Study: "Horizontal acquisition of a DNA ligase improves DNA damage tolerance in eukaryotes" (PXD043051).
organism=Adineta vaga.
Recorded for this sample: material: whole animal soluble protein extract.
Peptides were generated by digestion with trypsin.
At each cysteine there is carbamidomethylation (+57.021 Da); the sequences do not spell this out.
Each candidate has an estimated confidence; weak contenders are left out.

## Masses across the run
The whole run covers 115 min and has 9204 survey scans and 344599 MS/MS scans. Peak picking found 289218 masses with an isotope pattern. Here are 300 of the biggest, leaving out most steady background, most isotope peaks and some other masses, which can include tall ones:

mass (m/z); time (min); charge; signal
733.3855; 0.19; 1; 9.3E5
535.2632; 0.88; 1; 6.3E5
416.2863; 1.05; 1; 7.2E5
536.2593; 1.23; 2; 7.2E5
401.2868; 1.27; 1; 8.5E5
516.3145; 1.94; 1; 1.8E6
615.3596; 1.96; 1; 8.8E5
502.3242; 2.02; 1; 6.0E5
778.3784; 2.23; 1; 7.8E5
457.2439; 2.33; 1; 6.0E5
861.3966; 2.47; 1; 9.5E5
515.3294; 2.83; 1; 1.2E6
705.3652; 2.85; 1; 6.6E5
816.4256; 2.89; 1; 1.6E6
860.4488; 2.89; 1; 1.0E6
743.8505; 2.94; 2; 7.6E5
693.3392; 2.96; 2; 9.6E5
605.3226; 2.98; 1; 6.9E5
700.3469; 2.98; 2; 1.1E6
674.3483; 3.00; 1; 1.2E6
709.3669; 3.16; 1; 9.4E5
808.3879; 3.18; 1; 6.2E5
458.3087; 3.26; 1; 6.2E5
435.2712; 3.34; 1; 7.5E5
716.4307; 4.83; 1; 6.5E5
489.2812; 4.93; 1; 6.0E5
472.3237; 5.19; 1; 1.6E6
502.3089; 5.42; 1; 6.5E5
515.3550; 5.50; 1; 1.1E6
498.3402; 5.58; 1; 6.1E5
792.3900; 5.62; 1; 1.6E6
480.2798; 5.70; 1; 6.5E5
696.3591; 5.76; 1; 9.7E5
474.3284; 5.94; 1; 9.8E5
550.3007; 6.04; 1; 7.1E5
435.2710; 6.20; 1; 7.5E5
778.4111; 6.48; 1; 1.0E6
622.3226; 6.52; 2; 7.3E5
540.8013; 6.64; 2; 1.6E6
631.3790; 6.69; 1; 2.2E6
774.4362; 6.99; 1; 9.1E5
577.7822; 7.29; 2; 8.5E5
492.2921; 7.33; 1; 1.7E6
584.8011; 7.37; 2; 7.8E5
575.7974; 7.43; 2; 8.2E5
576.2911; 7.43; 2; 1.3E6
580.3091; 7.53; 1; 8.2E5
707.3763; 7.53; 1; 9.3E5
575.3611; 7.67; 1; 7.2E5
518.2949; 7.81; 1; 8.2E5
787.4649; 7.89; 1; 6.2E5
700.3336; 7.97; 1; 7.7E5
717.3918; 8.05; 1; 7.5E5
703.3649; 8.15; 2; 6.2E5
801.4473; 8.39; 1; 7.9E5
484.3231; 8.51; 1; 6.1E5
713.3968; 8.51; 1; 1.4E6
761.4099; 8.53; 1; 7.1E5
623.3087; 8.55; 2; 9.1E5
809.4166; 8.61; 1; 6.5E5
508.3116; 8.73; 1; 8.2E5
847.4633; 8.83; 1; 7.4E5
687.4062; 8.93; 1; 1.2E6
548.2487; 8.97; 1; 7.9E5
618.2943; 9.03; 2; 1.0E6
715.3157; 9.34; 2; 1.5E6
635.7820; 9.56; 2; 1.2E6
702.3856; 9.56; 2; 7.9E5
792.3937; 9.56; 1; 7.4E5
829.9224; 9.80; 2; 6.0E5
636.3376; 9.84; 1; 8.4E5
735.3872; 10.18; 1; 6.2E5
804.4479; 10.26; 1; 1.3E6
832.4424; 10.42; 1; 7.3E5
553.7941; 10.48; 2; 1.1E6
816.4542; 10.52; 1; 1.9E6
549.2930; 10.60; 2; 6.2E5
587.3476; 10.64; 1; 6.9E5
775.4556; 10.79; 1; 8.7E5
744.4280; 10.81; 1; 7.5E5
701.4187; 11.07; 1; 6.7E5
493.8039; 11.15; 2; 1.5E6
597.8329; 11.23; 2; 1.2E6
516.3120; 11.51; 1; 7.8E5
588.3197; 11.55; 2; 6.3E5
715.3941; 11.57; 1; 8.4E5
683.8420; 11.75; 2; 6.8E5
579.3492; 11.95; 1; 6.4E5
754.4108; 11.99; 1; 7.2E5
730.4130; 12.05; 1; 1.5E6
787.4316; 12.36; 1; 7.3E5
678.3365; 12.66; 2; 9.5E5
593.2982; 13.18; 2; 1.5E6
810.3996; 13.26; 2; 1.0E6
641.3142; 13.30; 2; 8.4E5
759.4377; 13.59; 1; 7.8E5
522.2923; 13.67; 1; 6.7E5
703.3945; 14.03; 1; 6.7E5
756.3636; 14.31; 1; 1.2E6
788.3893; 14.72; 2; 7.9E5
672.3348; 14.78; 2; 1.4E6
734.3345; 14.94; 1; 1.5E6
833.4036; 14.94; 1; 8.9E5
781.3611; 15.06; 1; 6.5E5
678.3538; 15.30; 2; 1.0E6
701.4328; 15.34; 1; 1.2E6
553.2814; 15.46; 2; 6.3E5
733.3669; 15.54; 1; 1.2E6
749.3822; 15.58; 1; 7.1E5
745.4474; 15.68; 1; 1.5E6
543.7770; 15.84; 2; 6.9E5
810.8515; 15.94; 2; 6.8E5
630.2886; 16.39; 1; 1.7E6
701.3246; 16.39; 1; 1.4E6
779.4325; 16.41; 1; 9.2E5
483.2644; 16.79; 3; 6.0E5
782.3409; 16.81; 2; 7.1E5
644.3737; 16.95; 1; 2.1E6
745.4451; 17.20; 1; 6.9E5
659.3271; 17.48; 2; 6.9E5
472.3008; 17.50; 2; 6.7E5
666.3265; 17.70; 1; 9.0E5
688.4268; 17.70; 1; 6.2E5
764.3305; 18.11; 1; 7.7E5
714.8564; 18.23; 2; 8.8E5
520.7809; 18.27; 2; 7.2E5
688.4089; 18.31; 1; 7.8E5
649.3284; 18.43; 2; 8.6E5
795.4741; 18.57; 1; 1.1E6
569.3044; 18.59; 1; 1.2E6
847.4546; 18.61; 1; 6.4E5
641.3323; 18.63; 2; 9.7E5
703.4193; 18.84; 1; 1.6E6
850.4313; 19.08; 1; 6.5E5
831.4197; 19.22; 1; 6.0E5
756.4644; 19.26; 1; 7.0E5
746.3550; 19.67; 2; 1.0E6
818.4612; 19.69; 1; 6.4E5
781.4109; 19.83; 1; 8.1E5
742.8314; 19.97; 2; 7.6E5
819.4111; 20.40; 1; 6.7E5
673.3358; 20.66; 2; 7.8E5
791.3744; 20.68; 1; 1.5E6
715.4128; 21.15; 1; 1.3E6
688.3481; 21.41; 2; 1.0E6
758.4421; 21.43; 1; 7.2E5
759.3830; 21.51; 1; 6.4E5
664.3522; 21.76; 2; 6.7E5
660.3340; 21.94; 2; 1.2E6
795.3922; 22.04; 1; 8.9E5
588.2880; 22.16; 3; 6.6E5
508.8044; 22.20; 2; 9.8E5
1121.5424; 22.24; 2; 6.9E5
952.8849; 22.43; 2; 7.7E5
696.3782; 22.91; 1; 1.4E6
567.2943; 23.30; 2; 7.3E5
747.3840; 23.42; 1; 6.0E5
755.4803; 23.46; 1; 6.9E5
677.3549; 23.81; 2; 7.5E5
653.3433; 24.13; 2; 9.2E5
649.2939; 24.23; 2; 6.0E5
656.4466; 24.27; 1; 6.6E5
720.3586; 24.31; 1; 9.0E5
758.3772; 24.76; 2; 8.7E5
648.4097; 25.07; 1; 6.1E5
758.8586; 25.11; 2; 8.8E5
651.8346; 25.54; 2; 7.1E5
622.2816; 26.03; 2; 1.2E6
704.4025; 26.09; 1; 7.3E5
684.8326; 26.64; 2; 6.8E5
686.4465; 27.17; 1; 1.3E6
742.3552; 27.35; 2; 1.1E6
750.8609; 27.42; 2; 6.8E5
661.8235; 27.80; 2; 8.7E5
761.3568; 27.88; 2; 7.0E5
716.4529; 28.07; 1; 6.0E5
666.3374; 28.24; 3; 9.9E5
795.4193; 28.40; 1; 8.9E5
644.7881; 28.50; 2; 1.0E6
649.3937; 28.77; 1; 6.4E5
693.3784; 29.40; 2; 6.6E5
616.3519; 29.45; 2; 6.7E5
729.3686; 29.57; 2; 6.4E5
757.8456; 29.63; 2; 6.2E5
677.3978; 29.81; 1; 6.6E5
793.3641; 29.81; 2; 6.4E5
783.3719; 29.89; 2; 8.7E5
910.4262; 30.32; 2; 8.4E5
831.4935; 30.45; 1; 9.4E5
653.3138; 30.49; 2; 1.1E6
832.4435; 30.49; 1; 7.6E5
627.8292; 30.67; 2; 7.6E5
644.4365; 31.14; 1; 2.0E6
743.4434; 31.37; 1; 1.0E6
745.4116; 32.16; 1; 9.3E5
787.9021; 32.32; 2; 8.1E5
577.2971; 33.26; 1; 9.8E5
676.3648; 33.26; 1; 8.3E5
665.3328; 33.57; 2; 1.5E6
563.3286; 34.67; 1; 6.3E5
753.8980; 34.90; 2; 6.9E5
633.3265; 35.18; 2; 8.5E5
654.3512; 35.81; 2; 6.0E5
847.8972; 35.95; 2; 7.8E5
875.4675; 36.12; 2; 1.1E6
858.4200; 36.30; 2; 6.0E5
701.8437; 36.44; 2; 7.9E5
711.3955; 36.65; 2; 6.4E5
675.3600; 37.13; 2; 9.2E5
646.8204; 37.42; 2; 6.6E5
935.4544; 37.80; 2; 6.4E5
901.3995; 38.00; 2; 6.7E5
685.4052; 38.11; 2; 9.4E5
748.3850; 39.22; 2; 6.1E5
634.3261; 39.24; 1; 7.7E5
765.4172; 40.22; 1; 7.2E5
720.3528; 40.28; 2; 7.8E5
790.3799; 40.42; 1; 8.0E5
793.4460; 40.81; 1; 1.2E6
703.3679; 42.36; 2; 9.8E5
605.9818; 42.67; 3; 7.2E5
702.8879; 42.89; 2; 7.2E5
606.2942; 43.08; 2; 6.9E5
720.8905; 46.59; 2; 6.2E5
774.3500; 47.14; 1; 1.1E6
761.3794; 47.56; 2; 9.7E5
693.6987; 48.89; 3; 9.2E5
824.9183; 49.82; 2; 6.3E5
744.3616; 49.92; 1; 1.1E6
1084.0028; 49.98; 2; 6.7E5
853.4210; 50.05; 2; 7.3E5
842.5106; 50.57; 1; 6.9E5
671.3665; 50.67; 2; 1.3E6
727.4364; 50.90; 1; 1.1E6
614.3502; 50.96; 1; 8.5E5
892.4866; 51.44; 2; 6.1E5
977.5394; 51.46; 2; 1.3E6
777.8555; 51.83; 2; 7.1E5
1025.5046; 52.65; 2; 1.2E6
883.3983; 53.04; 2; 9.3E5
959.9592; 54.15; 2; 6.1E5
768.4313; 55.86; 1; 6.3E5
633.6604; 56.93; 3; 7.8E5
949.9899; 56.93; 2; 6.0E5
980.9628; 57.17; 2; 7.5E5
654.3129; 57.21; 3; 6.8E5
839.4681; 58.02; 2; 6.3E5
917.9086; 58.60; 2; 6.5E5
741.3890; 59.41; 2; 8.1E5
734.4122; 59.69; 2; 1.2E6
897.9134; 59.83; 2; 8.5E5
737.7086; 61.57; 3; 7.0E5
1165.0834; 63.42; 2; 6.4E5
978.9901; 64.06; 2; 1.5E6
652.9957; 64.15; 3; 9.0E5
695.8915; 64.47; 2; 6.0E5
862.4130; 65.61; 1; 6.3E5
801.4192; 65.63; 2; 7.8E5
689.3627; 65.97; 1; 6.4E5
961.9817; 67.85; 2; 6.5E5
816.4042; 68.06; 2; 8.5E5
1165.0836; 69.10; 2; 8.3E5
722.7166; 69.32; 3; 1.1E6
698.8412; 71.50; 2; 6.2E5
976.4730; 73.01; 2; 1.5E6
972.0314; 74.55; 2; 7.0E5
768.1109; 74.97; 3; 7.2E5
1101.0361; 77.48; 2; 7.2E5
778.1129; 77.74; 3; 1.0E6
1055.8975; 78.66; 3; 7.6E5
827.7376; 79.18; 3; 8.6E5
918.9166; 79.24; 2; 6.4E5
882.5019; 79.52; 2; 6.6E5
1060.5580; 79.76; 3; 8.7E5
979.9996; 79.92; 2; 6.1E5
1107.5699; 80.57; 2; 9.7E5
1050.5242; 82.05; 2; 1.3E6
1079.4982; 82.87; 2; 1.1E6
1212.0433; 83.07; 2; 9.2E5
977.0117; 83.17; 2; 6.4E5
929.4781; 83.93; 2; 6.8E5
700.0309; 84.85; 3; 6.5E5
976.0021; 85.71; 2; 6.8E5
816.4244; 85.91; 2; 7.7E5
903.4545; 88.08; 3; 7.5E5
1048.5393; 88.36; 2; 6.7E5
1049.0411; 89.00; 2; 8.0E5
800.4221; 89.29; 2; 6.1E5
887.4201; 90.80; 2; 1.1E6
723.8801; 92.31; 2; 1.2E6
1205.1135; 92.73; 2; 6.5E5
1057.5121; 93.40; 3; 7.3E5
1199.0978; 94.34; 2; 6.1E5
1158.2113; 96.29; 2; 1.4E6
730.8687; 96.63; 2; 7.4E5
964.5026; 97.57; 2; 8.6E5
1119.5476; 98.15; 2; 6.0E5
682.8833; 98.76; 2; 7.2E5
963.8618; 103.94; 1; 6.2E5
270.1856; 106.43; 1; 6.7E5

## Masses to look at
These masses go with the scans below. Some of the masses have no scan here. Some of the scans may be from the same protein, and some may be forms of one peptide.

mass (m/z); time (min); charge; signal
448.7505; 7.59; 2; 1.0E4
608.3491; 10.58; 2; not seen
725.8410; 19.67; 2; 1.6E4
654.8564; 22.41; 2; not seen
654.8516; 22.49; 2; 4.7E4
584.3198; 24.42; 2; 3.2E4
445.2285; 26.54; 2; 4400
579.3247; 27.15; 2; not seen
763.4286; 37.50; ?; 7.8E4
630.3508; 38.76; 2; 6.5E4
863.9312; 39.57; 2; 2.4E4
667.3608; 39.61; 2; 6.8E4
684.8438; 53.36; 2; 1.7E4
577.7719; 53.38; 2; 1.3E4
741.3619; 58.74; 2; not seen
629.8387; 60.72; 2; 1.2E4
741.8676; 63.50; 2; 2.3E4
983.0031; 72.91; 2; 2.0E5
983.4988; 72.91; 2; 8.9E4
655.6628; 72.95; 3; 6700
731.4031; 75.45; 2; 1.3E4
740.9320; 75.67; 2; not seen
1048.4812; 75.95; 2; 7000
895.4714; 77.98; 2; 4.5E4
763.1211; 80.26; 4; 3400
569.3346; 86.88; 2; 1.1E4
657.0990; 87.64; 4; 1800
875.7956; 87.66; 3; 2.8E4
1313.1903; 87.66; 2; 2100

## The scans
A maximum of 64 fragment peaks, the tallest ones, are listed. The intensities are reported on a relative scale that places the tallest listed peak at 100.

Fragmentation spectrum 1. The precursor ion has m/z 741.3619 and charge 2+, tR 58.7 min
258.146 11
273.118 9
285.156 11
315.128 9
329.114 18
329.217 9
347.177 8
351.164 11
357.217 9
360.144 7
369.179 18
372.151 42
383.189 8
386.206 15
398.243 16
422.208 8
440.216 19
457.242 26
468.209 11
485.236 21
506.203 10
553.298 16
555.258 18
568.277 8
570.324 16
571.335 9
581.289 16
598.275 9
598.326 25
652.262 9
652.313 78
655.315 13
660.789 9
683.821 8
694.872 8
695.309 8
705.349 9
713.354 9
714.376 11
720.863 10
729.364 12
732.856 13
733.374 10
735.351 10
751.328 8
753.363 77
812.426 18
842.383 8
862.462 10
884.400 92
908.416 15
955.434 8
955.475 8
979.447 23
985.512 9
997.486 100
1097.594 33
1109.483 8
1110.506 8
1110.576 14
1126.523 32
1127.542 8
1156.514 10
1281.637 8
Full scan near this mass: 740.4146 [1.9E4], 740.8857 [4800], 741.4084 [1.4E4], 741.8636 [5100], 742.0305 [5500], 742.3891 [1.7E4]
Peak labels:
- internal NGL, 285.16
- b3, 315.13
- b4, 372.15
- internal NGLL, 398.24
- a5, 457.24
- b5-NH3, 468.21
- b5, 485.24
- y4, 555.26
- a6, 570.32
- b6-NH3, 581.29
- b6, 598.33
- y5, 652.31
- b7, 729.36
- precursor-NH3 2+, 732.86
- y6-H2O, 735.35
- y6, 753.36
- y7, 884.40
- y8, 997.49
- y9, 1110.58
- y11, 1281.64
Call: AENGLLMTPCFTK
Conf.: 99%

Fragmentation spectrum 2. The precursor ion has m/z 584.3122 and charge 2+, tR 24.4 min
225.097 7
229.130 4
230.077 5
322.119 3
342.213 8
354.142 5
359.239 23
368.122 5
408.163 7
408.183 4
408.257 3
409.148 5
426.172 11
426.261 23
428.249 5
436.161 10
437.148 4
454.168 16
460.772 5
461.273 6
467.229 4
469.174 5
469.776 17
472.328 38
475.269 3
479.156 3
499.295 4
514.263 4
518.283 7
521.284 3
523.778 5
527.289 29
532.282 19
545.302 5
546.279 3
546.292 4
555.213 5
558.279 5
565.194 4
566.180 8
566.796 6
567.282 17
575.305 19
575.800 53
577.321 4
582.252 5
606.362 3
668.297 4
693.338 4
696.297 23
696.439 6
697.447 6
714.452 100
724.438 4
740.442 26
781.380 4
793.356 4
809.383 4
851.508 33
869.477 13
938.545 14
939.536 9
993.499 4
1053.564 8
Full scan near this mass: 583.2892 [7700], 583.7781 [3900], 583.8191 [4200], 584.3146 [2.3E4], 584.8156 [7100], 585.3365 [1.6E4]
Peak labels:
- internal SH, 225.10
- y2-NH3, 229.13
- b2, 230.08
- y3-NH3, 342.21
- internal SHE, 354.14
- y3, 359.24
- a4, 426.17
- y7 2+, 426.26
- b4-H2O, 436.16
- b4-NH3, 437.15
- b4, 454.17
- y8-H2O 2+, 460.77
- internal SHEL, 467.23
- y8 2+, 469.78
- y4, 472.33
- y9-H2O 2+, 518.28
- y9 2+, 527.29
- b5-H2O, 565.19
- b5-NH3, 566.18
- precursor-H2O 2+, 575.31
- precursor-NH3 2+, 575.80
- a6, 668.30
- b6, 696.30
- y6-H2O, 696.44
- y6, 714.45
- a7, 781.38
- b7, 809.38
- y7, 851.51
- y8, 938.55
- b9, 993.50
- y9, 1053.56
Call: NDSHELILAR
Conf.: 99%

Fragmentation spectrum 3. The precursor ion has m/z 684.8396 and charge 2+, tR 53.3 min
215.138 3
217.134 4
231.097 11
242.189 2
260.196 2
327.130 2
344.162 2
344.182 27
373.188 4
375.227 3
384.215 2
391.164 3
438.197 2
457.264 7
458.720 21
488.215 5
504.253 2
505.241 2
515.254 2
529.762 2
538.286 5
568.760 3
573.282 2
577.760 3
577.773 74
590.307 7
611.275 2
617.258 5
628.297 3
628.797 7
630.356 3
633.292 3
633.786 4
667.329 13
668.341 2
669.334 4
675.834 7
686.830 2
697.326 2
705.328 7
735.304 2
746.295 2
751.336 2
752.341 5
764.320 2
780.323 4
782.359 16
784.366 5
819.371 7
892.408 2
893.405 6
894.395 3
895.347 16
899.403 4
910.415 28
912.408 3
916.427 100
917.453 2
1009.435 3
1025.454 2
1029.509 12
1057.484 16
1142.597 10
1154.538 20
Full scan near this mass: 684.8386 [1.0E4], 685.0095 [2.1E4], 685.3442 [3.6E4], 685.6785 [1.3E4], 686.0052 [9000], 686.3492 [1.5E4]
Peak labels:
- b2, 215.14
- y2, 260.20
- internal PFQ, 373.19
- y3, 375.23
- internal FQD, 391.16
- internal PFQD, 488.22
- y4, 538.29
- y9-H2O 2+, 568.76
- y9 2+, 577.77
- internal PFQDE, 617.26
- y10 2+, 628.30
- y5, 667.33
- precursor-H2O 2+, 675.83
- internal PFQDEY, 780.32
- y6, 782.36
- y7-H2O, 892.41
- y7, 910.42
- y8, 1057.48
- y9, 1154.54
Call: LTPFQDEYDIK
Conf.: 99%

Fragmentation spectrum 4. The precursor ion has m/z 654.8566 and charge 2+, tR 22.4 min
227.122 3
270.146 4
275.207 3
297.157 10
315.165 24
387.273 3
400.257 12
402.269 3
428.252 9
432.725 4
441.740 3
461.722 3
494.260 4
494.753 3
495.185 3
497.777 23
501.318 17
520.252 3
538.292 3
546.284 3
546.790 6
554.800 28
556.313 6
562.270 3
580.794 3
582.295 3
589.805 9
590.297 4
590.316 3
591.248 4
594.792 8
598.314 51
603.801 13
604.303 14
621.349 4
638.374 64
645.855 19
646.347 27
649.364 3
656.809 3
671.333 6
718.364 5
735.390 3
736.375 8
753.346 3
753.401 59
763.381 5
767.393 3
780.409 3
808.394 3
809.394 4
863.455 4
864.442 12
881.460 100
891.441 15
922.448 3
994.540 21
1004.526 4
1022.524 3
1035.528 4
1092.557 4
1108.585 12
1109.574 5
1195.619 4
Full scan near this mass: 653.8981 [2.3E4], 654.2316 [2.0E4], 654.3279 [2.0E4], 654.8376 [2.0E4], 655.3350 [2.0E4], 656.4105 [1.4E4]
Peak labels:
- b3-H2O, 297.16
- b3, 315.17
- y3, 387.27
- a4, 400.26
- b4, 428.25
- y7-NH3 2+, 432.73
- b8 2+, 461.72
- y8 2+, 497.78
- y4, 501.32
- b5-H2O, 538.29
- y9-NH3 2+, 546.28
- y9 2+, 554.80
- b5, 556.31
- y10-NH3 2+, 589.81
- y10 2+, 598.31
- y5-NH3, 621.35
- y5, 638.37
- precursor-H2O 2+, 645.86
- precursor-NH3 2+, 646.35
- b6, 671.33
- y6-H2O, 735.39
- y6-NH3, 736.38
- y6, 753.40
- b7, 808.39
- y7-H2O, 863.46
- y7-NH3, 864.44
- y7, 881.46
- b8, 922.45
- y8, 994.54
- b9, 1035.53
- y9, 1108.59
- y10, 1195.62
Call: LSNIQDHNLVR
Conf.: 99%

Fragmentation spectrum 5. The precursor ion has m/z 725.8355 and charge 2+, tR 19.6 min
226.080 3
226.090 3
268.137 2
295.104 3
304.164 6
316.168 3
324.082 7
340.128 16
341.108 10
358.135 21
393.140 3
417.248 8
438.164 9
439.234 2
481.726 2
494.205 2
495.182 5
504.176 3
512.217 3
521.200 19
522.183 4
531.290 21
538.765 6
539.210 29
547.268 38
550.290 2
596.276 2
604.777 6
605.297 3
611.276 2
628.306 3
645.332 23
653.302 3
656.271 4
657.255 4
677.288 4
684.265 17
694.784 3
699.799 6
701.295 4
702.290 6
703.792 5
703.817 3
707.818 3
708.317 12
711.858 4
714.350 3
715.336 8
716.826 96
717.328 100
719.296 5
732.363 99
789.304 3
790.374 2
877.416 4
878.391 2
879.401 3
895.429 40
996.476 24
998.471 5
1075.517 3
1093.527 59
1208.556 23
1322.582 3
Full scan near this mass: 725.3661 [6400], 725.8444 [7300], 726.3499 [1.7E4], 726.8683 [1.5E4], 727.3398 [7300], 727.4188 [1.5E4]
Peak labels:
- b2-NH3, 226.08
- b3-H2O, 340.13
- b3-NH3, 341.11
- b3, 358.14
- y3, 417.25
- b4-NH3, 438.16
- y4, 531.29
- b5-NH3, 539.21
- y9 2+, 547.27
- y10 2+, 604.78
- y5-NH3, 628.31
- y5, 645.33
- internal PTYSNN, 677.29
- b6-H2O, 701.30
- y6-H2O, 714.35
- y6-NH3, 715.34
- precursor-H2O 2+, 716.83
- precursor-H2O 2+ M+1, 717.33
- b6, 719.30
- y6, 732.36
- b7-NH3, 789.30
- y7-H2O, 877.42
- y7, 895.43
- y8, 996.48
- y9-H2O, 1075.52
- y9, 1093.53
- y10, 1208.56
Call: QNDPTYSNNVE(+14.02)R
Conf.: 65%
Also possible: QNDPTYSNNVER(+14.02) 5%

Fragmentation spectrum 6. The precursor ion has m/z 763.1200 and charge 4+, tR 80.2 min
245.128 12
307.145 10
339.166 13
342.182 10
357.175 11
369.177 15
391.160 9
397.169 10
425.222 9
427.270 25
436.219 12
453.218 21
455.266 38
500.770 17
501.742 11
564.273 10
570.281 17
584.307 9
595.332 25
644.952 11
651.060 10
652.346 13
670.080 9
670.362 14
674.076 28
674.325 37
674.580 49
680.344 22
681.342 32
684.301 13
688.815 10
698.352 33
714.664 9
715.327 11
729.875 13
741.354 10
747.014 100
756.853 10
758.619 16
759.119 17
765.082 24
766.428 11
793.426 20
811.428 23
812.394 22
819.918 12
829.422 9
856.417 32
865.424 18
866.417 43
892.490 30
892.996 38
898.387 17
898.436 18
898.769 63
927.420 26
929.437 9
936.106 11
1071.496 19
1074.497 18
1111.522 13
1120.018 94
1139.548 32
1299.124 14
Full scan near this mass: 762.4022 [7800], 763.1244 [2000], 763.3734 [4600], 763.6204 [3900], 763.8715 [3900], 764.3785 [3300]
Peak labels:
- y2, 307.15
- b3-H2O, 339.17
- internal PPF, 342.18
- b3, 357.18
- y3-NH3, 391.16
- b4-H2O, 436.22
- internal PPFI, 455.27
- y22 4+, 674.08
- y22 4+ M+1, 674.33
- y22 4+ M+2, 674.58
- b6-H2O, 680.34
- y5, 684.30
- b6, 698.35
- y17 3+, 714.66
- y18 3+, 747.01
- precursor-H2O 4+, 758.62
- b7-H2O, 793.43
- b7, 811.43
- y6, 812.39
- b15-H2O 2+, 829.42
- y22 3+, 898.44
- y7, 927.42
- y17 2+, 1071.50
- y8, 1074.50
- y18-NH3 2+, 1111.52
- y18 2+, 1120.02
Call: QVEPPFIPPIHSDFAHYFDKEFTCK
Conf.: 90%

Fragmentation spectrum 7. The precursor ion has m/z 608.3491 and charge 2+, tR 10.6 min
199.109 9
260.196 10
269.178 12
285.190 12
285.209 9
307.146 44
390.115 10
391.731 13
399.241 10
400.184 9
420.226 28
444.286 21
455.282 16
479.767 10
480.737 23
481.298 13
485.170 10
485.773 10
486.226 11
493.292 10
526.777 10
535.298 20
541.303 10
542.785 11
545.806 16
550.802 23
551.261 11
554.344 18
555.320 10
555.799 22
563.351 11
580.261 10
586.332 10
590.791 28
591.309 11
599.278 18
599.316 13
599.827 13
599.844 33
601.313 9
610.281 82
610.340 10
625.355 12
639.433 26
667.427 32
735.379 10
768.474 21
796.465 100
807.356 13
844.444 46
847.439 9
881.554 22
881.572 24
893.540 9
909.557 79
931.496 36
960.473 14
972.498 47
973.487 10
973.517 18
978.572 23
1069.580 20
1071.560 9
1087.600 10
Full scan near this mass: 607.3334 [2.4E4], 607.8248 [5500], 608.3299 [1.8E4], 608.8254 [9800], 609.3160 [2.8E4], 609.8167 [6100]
Peak labels:
- y2, 307.15
- y3, 420.23
- b8 2+, 455.28
- b9 2+, 535.30
- b5, 554.34
- precursor-NH3 2+, 599.84
- internal PTALEL, 625.36
- a6, 639.43
- b6, 667.43
- a7, 768.47
- b7, 796.47
- b8, 909.56
- y8, 931.50
- b9, 1069.58
- y9, 1087.60
Call: KRPTALELCK
Conf.: 99%

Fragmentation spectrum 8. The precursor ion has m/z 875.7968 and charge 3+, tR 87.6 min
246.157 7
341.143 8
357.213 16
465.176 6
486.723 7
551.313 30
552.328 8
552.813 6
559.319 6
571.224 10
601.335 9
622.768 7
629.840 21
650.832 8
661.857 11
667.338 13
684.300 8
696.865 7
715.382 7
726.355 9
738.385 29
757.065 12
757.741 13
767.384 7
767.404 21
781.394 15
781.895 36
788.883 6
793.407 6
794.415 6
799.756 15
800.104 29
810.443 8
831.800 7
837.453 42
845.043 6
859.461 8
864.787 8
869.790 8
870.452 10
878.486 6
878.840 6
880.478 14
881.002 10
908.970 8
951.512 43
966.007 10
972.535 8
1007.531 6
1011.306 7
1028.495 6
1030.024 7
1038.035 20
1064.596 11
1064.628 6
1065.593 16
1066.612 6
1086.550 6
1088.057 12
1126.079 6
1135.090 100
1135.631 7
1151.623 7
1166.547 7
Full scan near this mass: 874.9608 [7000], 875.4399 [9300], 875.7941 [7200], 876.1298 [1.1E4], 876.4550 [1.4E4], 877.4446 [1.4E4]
Peak labels:
- internal PEN, 341.14
- b3, 357.21
- y5, 551.31
- y11 2+, 601.34
- y12 2+, 629.84
- y7, 767.38
- b14 2+, 781.39
- b7-NH3, 793.41
- b7-NH3 M+1, 794.42
- y22 3+, 799.76
- b7, 810.44
- y23 3+, 837.45
- precursor-H2O 3+, 869.79
- y8, 880.48
- y9, 951.51
- b19 2+, 1038.04
- y10, 1064.60
- y20 2+, 1086.55
- y21-H2O 2+, 1126.08
- y21 2+, 1135.09
- b10, 1151.62
Call: DLKPENILLDTDGHIALTDFGLSK
Conf.: 90%

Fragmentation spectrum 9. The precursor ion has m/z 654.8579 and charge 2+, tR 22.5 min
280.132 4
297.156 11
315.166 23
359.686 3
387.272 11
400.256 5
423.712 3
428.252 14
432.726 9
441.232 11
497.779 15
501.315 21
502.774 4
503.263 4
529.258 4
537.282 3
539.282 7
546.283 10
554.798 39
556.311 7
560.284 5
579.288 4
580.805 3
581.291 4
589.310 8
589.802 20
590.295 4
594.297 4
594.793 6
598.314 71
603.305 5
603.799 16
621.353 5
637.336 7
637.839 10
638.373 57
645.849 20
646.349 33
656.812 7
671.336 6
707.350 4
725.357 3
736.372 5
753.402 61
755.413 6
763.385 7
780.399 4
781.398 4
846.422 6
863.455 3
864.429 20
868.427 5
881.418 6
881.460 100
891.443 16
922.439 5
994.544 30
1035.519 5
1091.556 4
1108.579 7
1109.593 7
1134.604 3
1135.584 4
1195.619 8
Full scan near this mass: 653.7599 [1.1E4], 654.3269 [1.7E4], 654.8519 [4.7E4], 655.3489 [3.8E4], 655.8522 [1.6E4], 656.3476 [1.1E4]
The same precursor as scan 4 and at about the same time. Shared peaks include scan 4's y6, y7, y8, y8 2+, y9, y9 2+, y10 and y10 2+.
Peak labels:
- b3-H2O, 297.16
- b3, 315.17
- y3, 387.27
- a4, 400.26
- b4, 428.25
- y7 2+, 441.23
- y8 2+, 497.78
- y4, 501.32
- b5-NH3, 539.28
- y9-NH3 2+, 546.28
- y9 2+, 554.80
- b5, 556.31
- y10-H2O 2+, 589.31
- y10-NH3 2+, 589.80
- y10 2+, 598.31
- y5-NH3, 621.35
- y5, 638.37
- precursor-H2O 2+, 645.85
- precursor-NH3 2+, 646.35
- b6, 671.34
- y6-NH3, 736.37
- y6, 753.40
- y7-H2O, 863.46
- y7-NH3, 864.43
- y7, 881.46
- b8, 922.44
- y8, 994.54
- b9, 1035.52
- y9-NH3, 1091.56
- y9, 1108.58
- b10, 1134.60
- y10, 1195.62
Call: LSNIQDHNLVR
Conf.: 99%

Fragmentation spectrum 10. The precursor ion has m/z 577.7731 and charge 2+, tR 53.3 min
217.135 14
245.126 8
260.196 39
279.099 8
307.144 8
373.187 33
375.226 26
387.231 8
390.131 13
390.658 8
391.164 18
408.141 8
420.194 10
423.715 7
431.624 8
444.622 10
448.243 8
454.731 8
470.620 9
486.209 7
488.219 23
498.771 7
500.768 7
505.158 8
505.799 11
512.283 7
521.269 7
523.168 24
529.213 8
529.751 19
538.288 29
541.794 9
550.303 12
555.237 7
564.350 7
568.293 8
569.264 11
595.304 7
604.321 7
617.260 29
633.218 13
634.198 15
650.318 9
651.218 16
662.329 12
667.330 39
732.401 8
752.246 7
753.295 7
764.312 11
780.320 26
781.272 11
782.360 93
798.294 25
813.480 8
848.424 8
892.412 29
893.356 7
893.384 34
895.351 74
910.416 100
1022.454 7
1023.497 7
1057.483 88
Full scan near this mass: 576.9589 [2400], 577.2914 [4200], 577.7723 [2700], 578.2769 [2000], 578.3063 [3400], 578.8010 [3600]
Compared with scan 3, this peptide measures about 214.13 Da lighter. The two peak together, so the shorter may have broken off the longer in the ion source. Recurring here: that scan's y2, y3, y4, y5, y6, y7 and y8.
Peak labels:
- a2, 217.14
- b2, 245.13
- y2, 260.20
- internal YD, 279.10
- b3, 373.19
- y3, 375.23
- internal DEY-H2O, 390.13
- internal FQD, 391.16
- internal DEY, 408.14
- b4, 488.22
- y4-NH3, 521.27
- internal DEYD, 523.17
- y4, 538.29
- precursor-NH3 2+, 569.26
- b5, 617.26
- y5, 667.33
- b6, 780.32
- y6, 782.36
- y7-H2O, 892.41
- y7-NH3, 893.38
- b7, 895.35
- y7, 910.42
- y8, 1057.48
Call: PFQDEYDIK
Conf.: 99%

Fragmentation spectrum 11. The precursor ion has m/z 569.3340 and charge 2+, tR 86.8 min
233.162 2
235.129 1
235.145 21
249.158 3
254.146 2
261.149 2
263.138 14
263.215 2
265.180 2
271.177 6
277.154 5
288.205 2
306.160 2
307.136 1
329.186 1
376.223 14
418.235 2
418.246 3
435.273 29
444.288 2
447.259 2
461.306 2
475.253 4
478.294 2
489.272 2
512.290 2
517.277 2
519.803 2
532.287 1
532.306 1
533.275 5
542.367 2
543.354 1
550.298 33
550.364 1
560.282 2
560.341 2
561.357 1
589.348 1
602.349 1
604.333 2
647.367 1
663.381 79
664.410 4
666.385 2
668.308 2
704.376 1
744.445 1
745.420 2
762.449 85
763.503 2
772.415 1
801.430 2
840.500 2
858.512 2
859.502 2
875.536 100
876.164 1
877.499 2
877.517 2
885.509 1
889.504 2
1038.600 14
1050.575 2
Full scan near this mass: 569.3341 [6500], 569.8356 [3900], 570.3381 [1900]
Peak labels:
- a2, 235.15
- internal YL-CO, 249.16
- b2, 263.14
- y2-NH3, 271.18
- internal YL, 277.15
- y2, 288.21
- b3, 376.22
- y3-NH3, 418.25
- y3, 435.27
- internal VLDF, 475.25
- internal LDFL, 489.27
- y8 2+, 519.80
- y4-H2O, 532.29
- y4-NH3, 533.28
- y4, 550.30
- y5, 663.38
- y6-H2O, 744.45
- y6-NH3, 745.42
- y6, 762.45
- y7-NH3, 858.51
- y7, 875.54
- y8, 1038.60
Call: VYLVLDFLR
Conf.: 98%

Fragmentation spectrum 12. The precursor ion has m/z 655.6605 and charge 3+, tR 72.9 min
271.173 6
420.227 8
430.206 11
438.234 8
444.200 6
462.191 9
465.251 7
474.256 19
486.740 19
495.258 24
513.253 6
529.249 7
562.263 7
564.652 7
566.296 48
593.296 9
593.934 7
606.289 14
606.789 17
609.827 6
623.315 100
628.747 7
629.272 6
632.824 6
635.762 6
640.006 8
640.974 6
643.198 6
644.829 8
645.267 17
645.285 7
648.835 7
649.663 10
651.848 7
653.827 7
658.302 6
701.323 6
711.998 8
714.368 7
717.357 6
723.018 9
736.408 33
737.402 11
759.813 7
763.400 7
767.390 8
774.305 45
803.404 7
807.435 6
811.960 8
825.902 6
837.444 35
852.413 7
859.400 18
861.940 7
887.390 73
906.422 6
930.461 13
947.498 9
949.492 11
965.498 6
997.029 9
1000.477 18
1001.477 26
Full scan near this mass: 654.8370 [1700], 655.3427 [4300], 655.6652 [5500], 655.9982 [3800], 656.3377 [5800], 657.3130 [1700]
Peak labels:
- y4-H2O, 420.23
- y4, 438.23
- b8 2+, 444.20
- y10-H2O 2+, 474.26
- y5, 495.26
- y6, 566.30
- y7-NH3, 606.29
- b11-NH3 2+, 606.79
- y7, 623.32
- b6, 645.27
- precursor-H2O 3+, 649.66
- y13-H2O 2+, 651.85
- y8, 736.41
- b7, 774.31
- y9, 837.44
- a8, 859.40
- b8, 887.39
- y10-H2O, 947.50
- y10, 965.50
- b9, 1000.48
Call: ADSSHFELLQTLGAGSFGK
Conf.: 99%

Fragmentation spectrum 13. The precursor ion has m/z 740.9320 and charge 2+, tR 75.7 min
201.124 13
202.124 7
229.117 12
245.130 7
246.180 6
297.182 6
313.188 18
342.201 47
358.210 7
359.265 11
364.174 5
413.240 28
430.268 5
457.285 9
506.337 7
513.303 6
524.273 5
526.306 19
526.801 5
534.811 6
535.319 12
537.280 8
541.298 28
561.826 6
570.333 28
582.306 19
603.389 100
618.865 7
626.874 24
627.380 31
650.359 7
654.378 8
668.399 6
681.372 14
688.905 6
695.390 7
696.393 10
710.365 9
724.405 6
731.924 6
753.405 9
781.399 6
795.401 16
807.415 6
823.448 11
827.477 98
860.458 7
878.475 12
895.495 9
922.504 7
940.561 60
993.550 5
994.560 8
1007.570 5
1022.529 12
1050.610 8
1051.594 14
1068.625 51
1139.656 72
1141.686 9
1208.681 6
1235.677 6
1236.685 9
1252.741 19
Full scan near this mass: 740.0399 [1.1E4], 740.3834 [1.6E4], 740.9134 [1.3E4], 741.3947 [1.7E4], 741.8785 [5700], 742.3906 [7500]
Peak labels:
- a2, 201.12
- b2, 229.12
- internal PF, 245.13
- y2, 246.18
- internal LAQ, 313.19
- b3, 342.20
- internal PFI, 358.21
- y3, 359.27
- b4, 413.24
- y4, 506.34
- a5, 513.30
- b5-NH3, 524.27
- y9-NH3 2+, 526.31
- y9 2+, 534.81
- b5, 541.30
- y10-NH3 2+, 561.83
- y10 2+, 570.33
- y5, 603.39
- y11 2+, 626.87
- y11 2+ M+1, 627.38
- b6, 654.38
- precursor-H2O 2+, 731.92
- y7, 827.48
- b8-H2O, 860.46
- b8, 878.48
- y8, 940.56
- y9-H2O, 1050.61
- y9-NH3, 1051.59
- y9, 1068.63
- y10, 1139.66
- b11, 1235.68
- y11, 1252.74
Call: DILAQISHPFIVK
Conf.: 99%

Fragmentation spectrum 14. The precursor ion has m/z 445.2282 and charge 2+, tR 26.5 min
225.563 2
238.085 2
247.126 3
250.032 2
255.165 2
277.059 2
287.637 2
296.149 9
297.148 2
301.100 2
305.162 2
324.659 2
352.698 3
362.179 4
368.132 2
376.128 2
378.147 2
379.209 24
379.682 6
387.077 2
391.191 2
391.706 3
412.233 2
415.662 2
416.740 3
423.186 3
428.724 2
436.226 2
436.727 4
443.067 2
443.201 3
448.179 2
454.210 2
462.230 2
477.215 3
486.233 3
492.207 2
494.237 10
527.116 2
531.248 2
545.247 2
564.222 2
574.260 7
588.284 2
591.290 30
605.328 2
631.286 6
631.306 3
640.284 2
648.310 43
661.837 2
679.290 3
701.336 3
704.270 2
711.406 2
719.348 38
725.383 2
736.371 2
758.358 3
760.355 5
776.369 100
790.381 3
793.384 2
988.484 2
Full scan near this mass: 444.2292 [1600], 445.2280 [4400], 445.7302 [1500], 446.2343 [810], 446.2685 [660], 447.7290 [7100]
Peak labels:
- y5-NH3 2+, 287.64
- y5 2+, 296.15
- y2-NH3, 305.16
- y6 2+, 324.66
- y3-NH3, 362.18
- y3, 379.21
- y8-H2O 2+, 379.68
- precursor-H2O 2+, 436.23
- y4, 494.24
- y5-NH3, 574.26
- y5, 591.29
- y6-NH3, 631.29
- y6, 648.31
- y7-H2O, 701.34
- y7, 719.35
- y8-H2O, 758.36
- y8, 776.37
Call: LGAGPDGFR
Conf.: 98%

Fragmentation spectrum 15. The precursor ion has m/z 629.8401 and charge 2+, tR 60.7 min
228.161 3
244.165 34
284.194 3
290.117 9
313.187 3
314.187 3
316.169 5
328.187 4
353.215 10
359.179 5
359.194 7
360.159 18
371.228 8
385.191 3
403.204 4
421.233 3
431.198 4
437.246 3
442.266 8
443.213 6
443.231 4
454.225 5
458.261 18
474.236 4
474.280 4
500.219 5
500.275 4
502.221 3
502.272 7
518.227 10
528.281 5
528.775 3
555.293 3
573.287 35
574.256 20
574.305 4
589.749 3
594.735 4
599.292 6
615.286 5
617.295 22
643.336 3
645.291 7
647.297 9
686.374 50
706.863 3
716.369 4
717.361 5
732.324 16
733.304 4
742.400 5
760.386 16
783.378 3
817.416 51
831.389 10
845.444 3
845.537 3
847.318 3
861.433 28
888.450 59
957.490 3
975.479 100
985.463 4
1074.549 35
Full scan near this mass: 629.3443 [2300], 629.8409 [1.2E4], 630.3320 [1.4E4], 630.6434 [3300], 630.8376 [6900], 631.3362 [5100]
Peak labels:
- y2, 244.17
- b3, 284.19
- internal SAM, 290.12
- internal AML, 316.17
- internal LDV, 328.19
- b4-H2O, 353.22
- y3, 359.19
- internal MLD, 360.16
- b4, 371.23
- internal SAML, 403.20
- internal AMLD, 431.20
- b5, 442.27
- internal LDVD, 443.21
- y4, 458.26
- y10-H2O 2+, 528.78
- b6-H2O, 555.29
- y5, 573.29
- y6, 686.37
- y7, 817.42
- y8, 888.45
- y9, 975.48
- y10, 1074.55
Call: ALVSAMLDVDPK
Conf.: 99%

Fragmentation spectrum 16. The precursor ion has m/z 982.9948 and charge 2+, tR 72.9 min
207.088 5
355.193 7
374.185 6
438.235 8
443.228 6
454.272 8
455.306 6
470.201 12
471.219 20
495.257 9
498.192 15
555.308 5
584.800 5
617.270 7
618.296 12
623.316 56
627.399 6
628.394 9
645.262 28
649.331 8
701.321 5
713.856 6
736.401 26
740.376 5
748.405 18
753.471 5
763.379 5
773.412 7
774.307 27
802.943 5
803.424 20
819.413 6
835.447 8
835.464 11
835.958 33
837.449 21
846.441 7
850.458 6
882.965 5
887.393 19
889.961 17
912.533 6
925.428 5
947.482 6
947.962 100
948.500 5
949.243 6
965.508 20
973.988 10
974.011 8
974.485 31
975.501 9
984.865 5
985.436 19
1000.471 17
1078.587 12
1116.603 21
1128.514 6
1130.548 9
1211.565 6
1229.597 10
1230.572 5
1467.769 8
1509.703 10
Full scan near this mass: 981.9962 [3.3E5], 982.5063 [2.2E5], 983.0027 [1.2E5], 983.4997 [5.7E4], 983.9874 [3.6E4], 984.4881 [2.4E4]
Same neutral mass as scan 12, at another charge and at about the same time. The peaks in common include that scan's b8, b9, y4, y5, y7, y8, y9 and y10.
Peak labels:
- y4, 438.24
- a5, 470.20
- y5, 495.26
- b5, 498.19
- a6, 617.27
- y7, 623.32
- b6, 645.26
- y8, 736.40
- b7, 774.31
- y9, 837.45
- y16 2+, 846.44
- b8, 887.39
- y17 2+, 889.96
- y18 2+, 947.48
- y10, 965.51
- precursor-H2O 2+, 973.99
- precursor-NH3 2+, 974.49
- b9, 1000.47
- y11, 1078.59
- b11-H2O, 1211.57
- b11, 1229.60
- y14, 1467.77
Call: ADSSHFELLQTLGAGSFGK
Conf.: 99%

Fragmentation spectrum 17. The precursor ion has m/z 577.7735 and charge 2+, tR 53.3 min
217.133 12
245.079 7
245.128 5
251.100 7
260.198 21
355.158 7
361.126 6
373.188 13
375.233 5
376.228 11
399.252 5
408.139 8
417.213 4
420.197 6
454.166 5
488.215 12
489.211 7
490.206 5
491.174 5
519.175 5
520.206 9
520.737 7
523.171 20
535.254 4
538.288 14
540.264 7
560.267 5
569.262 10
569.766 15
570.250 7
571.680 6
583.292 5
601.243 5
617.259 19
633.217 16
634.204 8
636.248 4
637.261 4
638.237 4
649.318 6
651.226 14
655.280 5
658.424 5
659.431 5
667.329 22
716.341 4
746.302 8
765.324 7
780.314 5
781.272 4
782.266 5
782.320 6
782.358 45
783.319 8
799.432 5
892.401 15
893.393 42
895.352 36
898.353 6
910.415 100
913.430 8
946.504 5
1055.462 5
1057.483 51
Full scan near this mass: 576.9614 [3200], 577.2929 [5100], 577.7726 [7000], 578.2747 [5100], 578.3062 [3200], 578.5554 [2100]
Same precursor as scan 10 and at about the same time. Shared peaks include scan 10's b6, b7, y2, y4, y5, y6, y7 and y8.
Peak labels:
- a2, 217.13
- internal DE, 245.08
- b2, 245.13
- y2, 260.20
- b3, 373.19
- internal DEY, 408.14
- b4, 488.22
- internal FQDE, 520.21
- y8-NH3 2+, 520.74
- internal DEYD, 523.17
- y4, 538.29
- precursor-NH3 2+, 569.26
- b5, 617.26
- y5-H2O, 649.32
- y5, 667.33
- y6-NH3, 765.32
- b6, 780.31
- y6, 782.36
- y7-H2O, 892.40
- y7-NH3, 893.39
- b7, 895.35
- y7, 910.42
- y8, 1057.48
Call: PFQDEYDIK
Conf.: 99%

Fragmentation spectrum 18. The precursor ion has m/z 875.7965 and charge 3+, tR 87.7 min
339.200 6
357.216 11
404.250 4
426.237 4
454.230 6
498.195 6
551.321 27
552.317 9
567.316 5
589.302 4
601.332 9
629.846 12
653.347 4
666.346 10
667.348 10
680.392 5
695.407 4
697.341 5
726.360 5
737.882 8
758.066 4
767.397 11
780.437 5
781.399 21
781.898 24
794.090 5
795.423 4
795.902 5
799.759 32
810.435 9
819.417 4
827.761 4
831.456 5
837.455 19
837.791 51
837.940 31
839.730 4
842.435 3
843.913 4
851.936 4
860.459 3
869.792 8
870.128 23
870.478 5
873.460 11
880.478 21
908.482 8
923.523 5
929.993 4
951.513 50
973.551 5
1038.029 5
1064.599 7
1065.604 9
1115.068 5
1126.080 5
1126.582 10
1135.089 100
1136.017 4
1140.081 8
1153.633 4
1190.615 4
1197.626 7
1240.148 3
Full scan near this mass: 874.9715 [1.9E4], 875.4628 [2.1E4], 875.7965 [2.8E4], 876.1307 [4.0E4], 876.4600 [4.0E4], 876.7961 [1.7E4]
Same precursor as scan 8 and at about the same time. Recurring here: scan 8's y8, y9, y10, y11 2+, y12 2+, y21 2+, y22 3+ and y23 3+.
Peak labels:
- b3-H2O, 339.20
- b3, 357.22
- y4, 404.25
- internal PENI, 454.23
- y5, 551.32
- b10-H2O 2+, 567.32
- y11 2+, 601.33
- y12 2+, 629.85
- y6, 666.35
- y14 2+, 737.88
- y7, 767.40
- b14 2+, 781.40
- b14 2+ M+1, 781.90
- y22 3+, 799.76
- b7, 810.44
- y23 3+, 837.46
- y23 3+ M+1, 837.79
- b15 2+, 837.94
- y16 2+, 851.94
- precursor-H2O 3+, 869.79
- precursor-NH3 3+, 870.13
- b16 2+, 873.46
- y8, 880.48
- y17 2+, 908.48
- b8, 923.52
- b17 2+, 929.99
- y9, 951.51
- b19 2+, 1038.03
- y10, 1064.60
- y10 M+1, 1065.60
- y21-H2O 2+, 1126.08
- y21-NH3 2+, 1126.58
- y21 2+, 1135.09
- b21 2+, 1140.08
- y22-NH3 2+, 1190.62
- b23 2+, 1240.15
Call: DLKPENILLDTDGHIALTDFGLSK
Conf.: 99%

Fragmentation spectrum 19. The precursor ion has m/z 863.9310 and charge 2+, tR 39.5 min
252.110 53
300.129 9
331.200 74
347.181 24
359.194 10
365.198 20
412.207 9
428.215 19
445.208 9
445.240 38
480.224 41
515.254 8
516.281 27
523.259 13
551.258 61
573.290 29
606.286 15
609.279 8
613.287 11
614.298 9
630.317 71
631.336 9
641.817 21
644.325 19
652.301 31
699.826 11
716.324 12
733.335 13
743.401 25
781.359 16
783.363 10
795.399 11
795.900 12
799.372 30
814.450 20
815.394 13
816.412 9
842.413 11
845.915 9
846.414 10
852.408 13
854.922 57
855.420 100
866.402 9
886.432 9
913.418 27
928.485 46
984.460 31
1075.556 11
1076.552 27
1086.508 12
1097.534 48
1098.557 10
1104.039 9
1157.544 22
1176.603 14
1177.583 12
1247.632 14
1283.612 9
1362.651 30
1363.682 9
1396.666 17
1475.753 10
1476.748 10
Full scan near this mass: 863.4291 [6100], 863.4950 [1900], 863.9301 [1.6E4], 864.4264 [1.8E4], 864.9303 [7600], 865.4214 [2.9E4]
Peak labels:
- b2, 252.11
- internal NAN, 300.13
- y3, 331.20
- b3-H2O, 347.18
- b3, 365.20
- y4-NH3, 428.22
- y4, 445.24
- b4, 480.22
- y5, 516.28
- b5, 551.26
- b11 2+, 606.29
- y6-NH3, 613.29
- y6, 630.32
- b12 2+, 641.82
- b6, 652.30
- y7, 743.40
- b7-H2O, 781.36
- y15 2+, 795.40
- y15 2+ M+1, 795.90
- b7, 799.37
- y8, 814.45
- precursor-H2O 2+, 854.92
- precursor-NH3 2+, 855.42
- b8, 913.42
- y9, 928.49
- b9, 984.46
- y10, 1075.56
- b10, 1097.53
- y11, 1176.60
- y12, 1247.63
- y13, 1362.65
- b13, 1396.67
- y14, 1475.75
- y14 M+1, 1476.75
Call: HNLDATFNAINANPSK
Conf.: 99%

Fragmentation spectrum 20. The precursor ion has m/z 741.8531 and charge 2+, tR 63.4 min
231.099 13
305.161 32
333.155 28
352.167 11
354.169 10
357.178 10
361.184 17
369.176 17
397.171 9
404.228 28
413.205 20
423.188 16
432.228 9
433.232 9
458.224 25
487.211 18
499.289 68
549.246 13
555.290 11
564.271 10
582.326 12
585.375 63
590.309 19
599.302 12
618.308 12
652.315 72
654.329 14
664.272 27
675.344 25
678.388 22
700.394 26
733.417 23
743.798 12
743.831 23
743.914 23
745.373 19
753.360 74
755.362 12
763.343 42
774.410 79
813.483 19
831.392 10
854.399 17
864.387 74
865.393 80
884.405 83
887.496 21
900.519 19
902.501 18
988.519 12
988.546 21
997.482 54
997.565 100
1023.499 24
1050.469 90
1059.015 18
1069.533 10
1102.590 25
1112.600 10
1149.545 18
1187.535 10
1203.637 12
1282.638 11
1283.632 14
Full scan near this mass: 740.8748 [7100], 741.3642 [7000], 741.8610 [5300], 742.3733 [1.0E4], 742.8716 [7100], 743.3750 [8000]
Against scan 1, the neutral mass is about 0.98 Da heavier. The peaks in common include that scan's y5, y6, y7 and y8. Moved by the same mass: that scan's b6 to 599.30, y11 to 1282.64.
Peak labels:
- b6, 599.30
- y5, 652.32
- y6, 753.36
- b8, 831.39
- y7, 884.41
- y8, 997.48
- y11, 1282.64
- y11 M+1, 1283.63
Call: AEN(+0.98)GLLMTPCFTK
Conf.: 85%

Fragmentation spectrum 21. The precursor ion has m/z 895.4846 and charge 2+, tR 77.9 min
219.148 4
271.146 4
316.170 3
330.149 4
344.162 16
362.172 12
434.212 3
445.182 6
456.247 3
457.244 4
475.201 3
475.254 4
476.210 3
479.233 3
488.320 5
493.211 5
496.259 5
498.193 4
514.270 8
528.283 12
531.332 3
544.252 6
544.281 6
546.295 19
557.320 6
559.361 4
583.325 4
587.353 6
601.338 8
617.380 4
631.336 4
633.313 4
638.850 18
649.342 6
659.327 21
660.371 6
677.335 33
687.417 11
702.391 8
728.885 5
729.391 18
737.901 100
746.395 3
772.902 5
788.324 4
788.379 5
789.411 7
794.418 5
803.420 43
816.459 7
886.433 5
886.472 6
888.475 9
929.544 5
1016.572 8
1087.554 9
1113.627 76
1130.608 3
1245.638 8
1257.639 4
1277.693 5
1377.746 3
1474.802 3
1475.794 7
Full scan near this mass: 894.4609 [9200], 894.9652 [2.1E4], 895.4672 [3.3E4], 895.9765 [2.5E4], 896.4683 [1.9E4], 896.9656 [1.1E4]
Peak labels:
- b3, 316.17
- internal MPT, 330.15
- internal PTY-H2O, 344.16
- internal PTY, 362.17
- y4, 488.32
- internal MPTY, 493.21
- b5-H2O, 496.26
- b5, 514.27
- y10 2+, 557.32
- y11 2+, 638.85
- a6, 649.34
- b6-H2O, 659.33
- b6, 677.34
- y6, 687.42
- y13-NH3 2+, 729.39
- y13 2+, 737.90
- y14-H2O 2+, 794.42
- y14 2+, 803.42
- y7, 816.46
- precursor-H2O 2+, 886.47
- y8, 929.54
- y9, 1016.57
- y10, 1113.63
- y12, 1377.75
- y13, 1474.80
Call: LAMPTYPSLEAQSLLR
Conf.: 99%

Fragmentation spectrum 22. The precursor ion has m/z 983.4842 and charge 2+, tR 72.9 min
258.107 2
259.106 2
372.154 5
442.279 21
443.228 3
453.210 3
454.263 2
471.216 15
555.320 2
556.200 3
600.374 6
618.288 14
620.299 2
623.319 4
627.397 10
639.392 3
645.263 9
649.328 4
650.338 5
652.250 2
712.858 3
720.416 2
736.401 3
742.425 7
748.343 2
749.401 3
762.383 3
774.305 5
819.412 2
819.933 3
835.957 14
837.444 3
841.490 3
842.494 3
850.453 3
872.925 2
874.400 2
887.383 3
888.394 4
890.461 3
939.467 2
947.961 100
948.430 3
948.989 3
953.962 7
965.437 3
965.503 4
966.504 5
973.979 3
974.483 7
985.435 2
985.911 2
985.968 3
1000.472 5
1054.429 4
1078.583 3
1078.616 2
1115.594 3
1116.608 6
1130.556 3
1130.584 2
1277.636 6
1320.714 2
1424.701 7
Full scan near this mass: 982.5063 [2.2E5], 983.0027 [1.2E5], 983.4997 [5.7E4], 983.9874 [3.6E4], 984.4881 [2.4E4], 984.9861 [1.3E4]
Peak labels:
- y7, 623.32
- b6, 645.26
- y8, 736.40
- b7, 774.31
- y9, 837.44
- b8, 887.38
- b8 M+1, 888.39
- y10, 965.50
- y10 M+1, 966.50
- precursor-H2O 2+, 973.98
- precursor-NH3 2+, 974.48
- b9, 1000.47
- y11, 1078.58
- y13, 1320.71
Call: ADSSHFELLQTLGAGSFGK at M+1
Conf.: 90%

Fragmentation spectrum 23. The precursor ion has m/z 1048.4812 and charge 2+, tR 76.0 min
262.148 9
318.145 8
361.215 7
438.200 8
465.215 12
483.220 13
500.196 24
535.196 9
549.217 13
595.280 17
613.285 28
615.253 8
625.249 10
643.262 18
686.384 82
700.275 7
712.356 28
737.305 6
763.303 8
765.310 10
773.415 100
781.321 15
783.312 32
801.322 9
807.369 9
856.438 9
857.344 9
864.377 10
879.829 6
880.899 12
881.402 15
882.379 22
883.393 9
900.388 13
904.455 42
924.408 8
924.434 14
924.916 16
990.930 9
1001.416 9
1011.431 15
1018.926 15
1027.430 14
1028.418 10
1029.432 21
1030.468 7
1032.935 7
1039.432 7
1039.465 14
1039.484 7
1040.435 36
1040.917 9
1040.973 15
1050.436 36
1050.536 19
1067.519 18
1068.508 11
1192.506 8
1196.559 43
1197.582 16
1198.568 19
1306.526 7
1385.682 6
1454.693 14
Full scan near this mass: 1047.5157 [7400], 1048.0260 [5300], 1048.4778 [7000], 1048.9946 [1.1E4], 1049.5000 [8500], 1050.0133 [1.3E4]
Peak labels:
- y2, 262.15
- b3-H2O, 318.15
- y3, 361.22
- b4-H2O, 465.22
- b4, 483.22
- b5-H2O, 625.25
- b5, 643.26
- y6, 686.38
- b6, 700.28
- y7, 773.42
- b7-H2O, 783.31
- b7, 801.32
- y14 2+, 807.37
- y15 2+, 880.90
- y15 2+ M+1, 881.40
- b8-H2O, 882.38
- b8, 900.39
- y8, 904.46
- y16 2+, 924.41
- y16 2+ M+1, 924.92
- b9-H2O, 1011.43
- b9, 1029.43
- precursor-H2O 2+, 1039.47
- y9, 1067.52
- b10, 1192.51
- y10, 1196.56
Call: TFSFCGTVEYMSPEVVSR
Conf.: 99%

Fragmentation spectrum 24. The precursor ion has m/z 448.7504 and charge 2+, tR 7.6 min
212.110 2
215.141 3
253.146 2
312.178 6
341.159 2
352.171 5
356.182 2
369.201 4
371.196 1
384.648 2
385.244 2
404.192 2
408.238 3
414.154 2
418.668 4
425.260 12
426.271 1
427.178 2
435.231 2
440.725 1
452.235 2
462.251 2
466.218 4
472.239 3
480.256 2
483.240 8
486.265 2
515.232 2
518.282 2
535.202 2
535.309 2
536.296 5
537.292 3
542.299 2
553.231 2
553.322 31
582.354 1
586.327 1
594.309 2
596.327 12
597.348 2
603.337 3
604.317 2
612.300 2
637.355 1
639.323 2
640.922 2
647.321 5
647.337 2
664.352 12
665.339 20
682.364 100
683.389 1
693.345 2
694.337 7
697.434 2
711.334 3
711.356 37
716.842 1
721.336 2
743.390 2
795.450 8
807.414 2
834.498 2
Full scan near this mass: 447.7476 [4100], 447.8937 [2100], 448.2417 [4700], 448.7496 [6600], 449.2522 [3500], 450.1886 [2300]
Peak labels:
- b2, 215.14
- y2, 312.18
- internal IEQ, 371.20
- y3-NH3, 408.24
- y3, 425.26
- b4, 472.24
- y4-H2O, 535.31
- y4-NH3, 536.30
- y4, 553.32
- y5-H2O, 664.35
- y5-NH3, 665.34
- y5, 682.36
- y6, 795.45
Call: TIEQLHR
Conf.: 90%

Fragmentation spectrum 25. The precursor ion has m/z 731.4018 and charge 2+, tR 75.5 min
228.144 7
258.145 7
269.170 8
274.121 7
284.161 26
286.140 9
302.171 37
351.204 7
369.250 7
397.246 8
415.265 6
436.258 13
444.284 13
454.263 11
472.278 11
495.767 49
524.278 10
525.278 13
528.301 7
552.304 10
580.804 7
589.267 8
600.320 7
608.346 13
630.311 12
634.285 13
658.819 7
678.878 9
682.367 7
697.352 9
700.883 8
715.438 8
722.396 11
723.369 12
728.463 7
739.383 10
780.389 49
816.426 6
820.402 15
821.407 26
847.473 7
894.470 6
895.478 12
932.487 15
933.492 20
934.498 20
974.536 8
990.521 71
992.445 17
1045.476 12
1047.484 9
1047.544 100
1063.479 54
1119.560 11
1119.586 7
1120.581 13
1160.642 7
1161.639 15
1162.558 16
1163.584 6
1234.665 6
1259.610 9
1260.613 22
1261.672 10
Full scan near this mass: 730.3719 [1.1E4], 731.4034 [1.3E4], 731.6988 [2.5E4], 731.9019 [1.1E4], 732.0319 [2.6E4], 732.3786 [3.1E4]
Peak labels:
- b3-H2O, 284.16
- internal IGD, 286.14
- b3, 302.17
- b4-H2O, 397.25
- a5, 444.28
- b5-H2O, 454.26
- b5, 472.28
- y9 2+, 495.77
- y10 2+, 524.28
- y5, 608.35
- y13-H2O 2+, 678.88
- precursor-H2O 2+, 722.40
- y6, 723.37
- y7, 780.39
- y9, 990.52
- y10, 1047.54
- y11, 1160.64
- y12, 1261.67
Call: SLTLGPIGDSNLFK
Conf.: 99%

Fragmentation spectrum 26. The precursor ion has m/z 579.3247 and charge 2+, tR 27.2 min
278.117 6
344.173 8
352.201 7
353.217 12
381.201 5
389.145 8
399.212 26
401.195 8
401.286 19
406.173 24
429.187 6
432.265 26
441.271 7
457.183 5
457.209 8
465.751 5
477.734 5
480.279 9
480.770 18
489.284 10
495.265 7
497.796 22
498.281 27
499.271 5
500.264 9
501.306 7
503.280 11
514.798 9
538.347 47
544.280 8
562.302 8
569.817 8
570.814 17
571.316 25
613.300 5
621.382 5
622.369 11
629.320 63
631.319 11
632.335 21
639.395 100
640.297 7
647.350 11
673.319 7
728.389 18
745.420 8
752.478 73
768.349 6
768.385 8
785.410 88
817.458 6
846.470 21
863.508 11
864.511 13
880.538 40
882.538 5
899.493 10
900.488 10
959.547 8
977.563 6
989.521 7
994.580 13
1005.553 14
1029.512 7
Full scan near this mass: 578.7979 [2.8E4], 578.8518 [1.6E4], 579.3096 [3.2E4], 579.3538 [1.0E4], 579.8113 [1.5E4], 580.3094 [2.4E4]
Peak labels:
- b2, 278.12
- internal LTH, 352.20
- b3-NH3, 389.15
- y3, 401.29
- b3, 406.17
- y8-NH3 2+, 489.28
- y8 2+, 497.80
- y4, 538.35
- precursor-NH3 2+, 570.81
- y5-H2O, 621.38
- y5-NH3, 622.37
- y5, 639.40
- y6, 752.48
- y7-NH3, 863.51
- y7, 880.54
- y8-NH3, 977.56
- y8, 994.58
Call: YNQLTHIIR
Conf.: 99%
Probably mixed in: GAGWGVMVSHR/2 at m/z 578.79, with y3 399.21, b5 429.19, y4 498.28, y5 629.32, y6 728.39, y7 785.41

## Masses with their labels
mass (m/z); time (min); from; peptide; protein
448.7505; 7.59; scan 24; TIEQLHR; non-specific serine/threonine protein kinase (A0A813XUR1)
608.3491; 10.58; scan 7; KRPTALELCK; non-specific serine/threonine protein kinase (A0A813XUR1)
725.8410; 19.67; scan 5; QNDPTYSNNVE(+14.02)R (uncertain); non-specific serine/threonine protein kinase (A0A813XUR1), if the peptide is right
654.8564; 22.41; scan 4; LSNIQDHNLVR; non-specific serine/threonine protein kinase (A0A813XUR1)
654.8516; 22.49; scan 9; LSNIQDHNLVR; non-specific serine/threonine protein kinase (A0A813XUR1)
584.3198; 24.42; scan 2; NDSHELILAR; non-specific serine/threonine protein kinase (A0A813XUR1)
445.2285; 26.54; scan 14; LGAGPDGFR; non-specific serine/threonine protein kinase (A0A813XUR1)
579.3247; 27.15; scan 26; YNQLTHIIR; a variant or close relative of non-specific serine/threonine protein kinase (A0A813XUR1)
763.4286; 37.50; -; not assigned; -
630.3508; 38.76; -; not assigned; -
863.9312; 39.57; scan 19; HNLDATFNAINANPSK; non-specific serine/threonine protein kinase (A0A813XUR1)
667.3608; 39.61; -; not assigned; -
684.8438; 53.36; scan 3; LTPFQDEYDIK; non-specific serine/threonine protein kinase (A0A813XUR1)
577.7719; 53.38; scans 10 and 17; PFQDEYDIK; non-specific serine/threonine protein kinase (A0A813XUR1)
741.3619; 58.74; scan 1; AENGLLMTPCFTK; non-specific serine/threonine protein kinase (A0A813XUR1)
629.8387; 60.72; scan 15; ALVSAMLDVDPK; non-specific serine/threonine protein kinase (A0A813XUR1)
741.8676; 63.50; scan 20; AEN(+0.98)GLLMTPCFTK; non-specific serine/threonine protein kinase (A0A813XUR1)
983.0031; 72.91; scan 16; ADSSHFELLQTLGAGSFGK; a variant or close relative of non-specific serine/threonine protein kinase (A0A813XUR1)
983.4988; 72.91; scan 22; ADSSHFELLQTLGAGSFGK at M+1; a variant or close relative of non-specific serine/threonine protein kinase (A0A813XUR1)
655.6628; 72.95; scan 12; ADSSHFELLQTLGAGSFGK; a variant or close relative of non-specific serine/threonine protein kinase (A0A813XUR1)
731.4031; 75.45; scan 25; SLTLGPIGDSNLFK; non-specific serine/threonine protein kinase (A0A813XUR1)
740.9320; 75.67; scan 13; DILAQISHPFIVK; a variant or close relative of non-specific serine/threonine protein kinase (A0A813XUR1)
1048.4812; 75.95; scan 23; TFSFCGTVEYMSPEVVSR; non-specific serine/threonine protein kinase (A0A813XUR1)
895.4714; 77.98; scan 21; LAMPTYPSLEAQSLLR; non-specific serine/threonine protein kinase (A0A813XUR1)
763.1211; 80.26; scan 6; QVEPPFIPPIHSDFAHYFDKEFTCK; a variant or close relative of non-specific serine/threonine protein kinase (A0A813XUR1)
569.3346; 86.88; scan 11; VYLVLDFLR; non-specific serine/threonine protein kinase (A0A813XUR1)
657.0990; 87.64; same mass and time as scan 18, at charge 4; DLKPENILLDTDGHIALTDFGLSK; non-specific serine/threonine protein kinase (A0A813XUR1)
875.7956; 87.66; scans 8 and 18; DLKPENILLDTDGHIALTDFGLSK; non-specific serine/threonine protein kinase (A0A813XUR1)
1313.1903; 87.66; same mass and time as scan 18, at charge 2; DLKPENILLDTDGHIALTDFGLSK; non-specific serine/threonine protein kinase (A0A813XUR1)

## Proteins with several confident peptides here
- Scans 1, 2, 3, 4, 6, 7, 8, 9, 10, 11, 12, 13, 14, 15, 16, 17, 18, 19, 20, 21, 22, 23, 24, 25 and 26: 19 peptides of non-specific serine/threonine protein kinase (JYZ213_LOCUS9172, A0A813XUR1, Adineta steineri) or of its close relatives. Scan 5 may belong here too.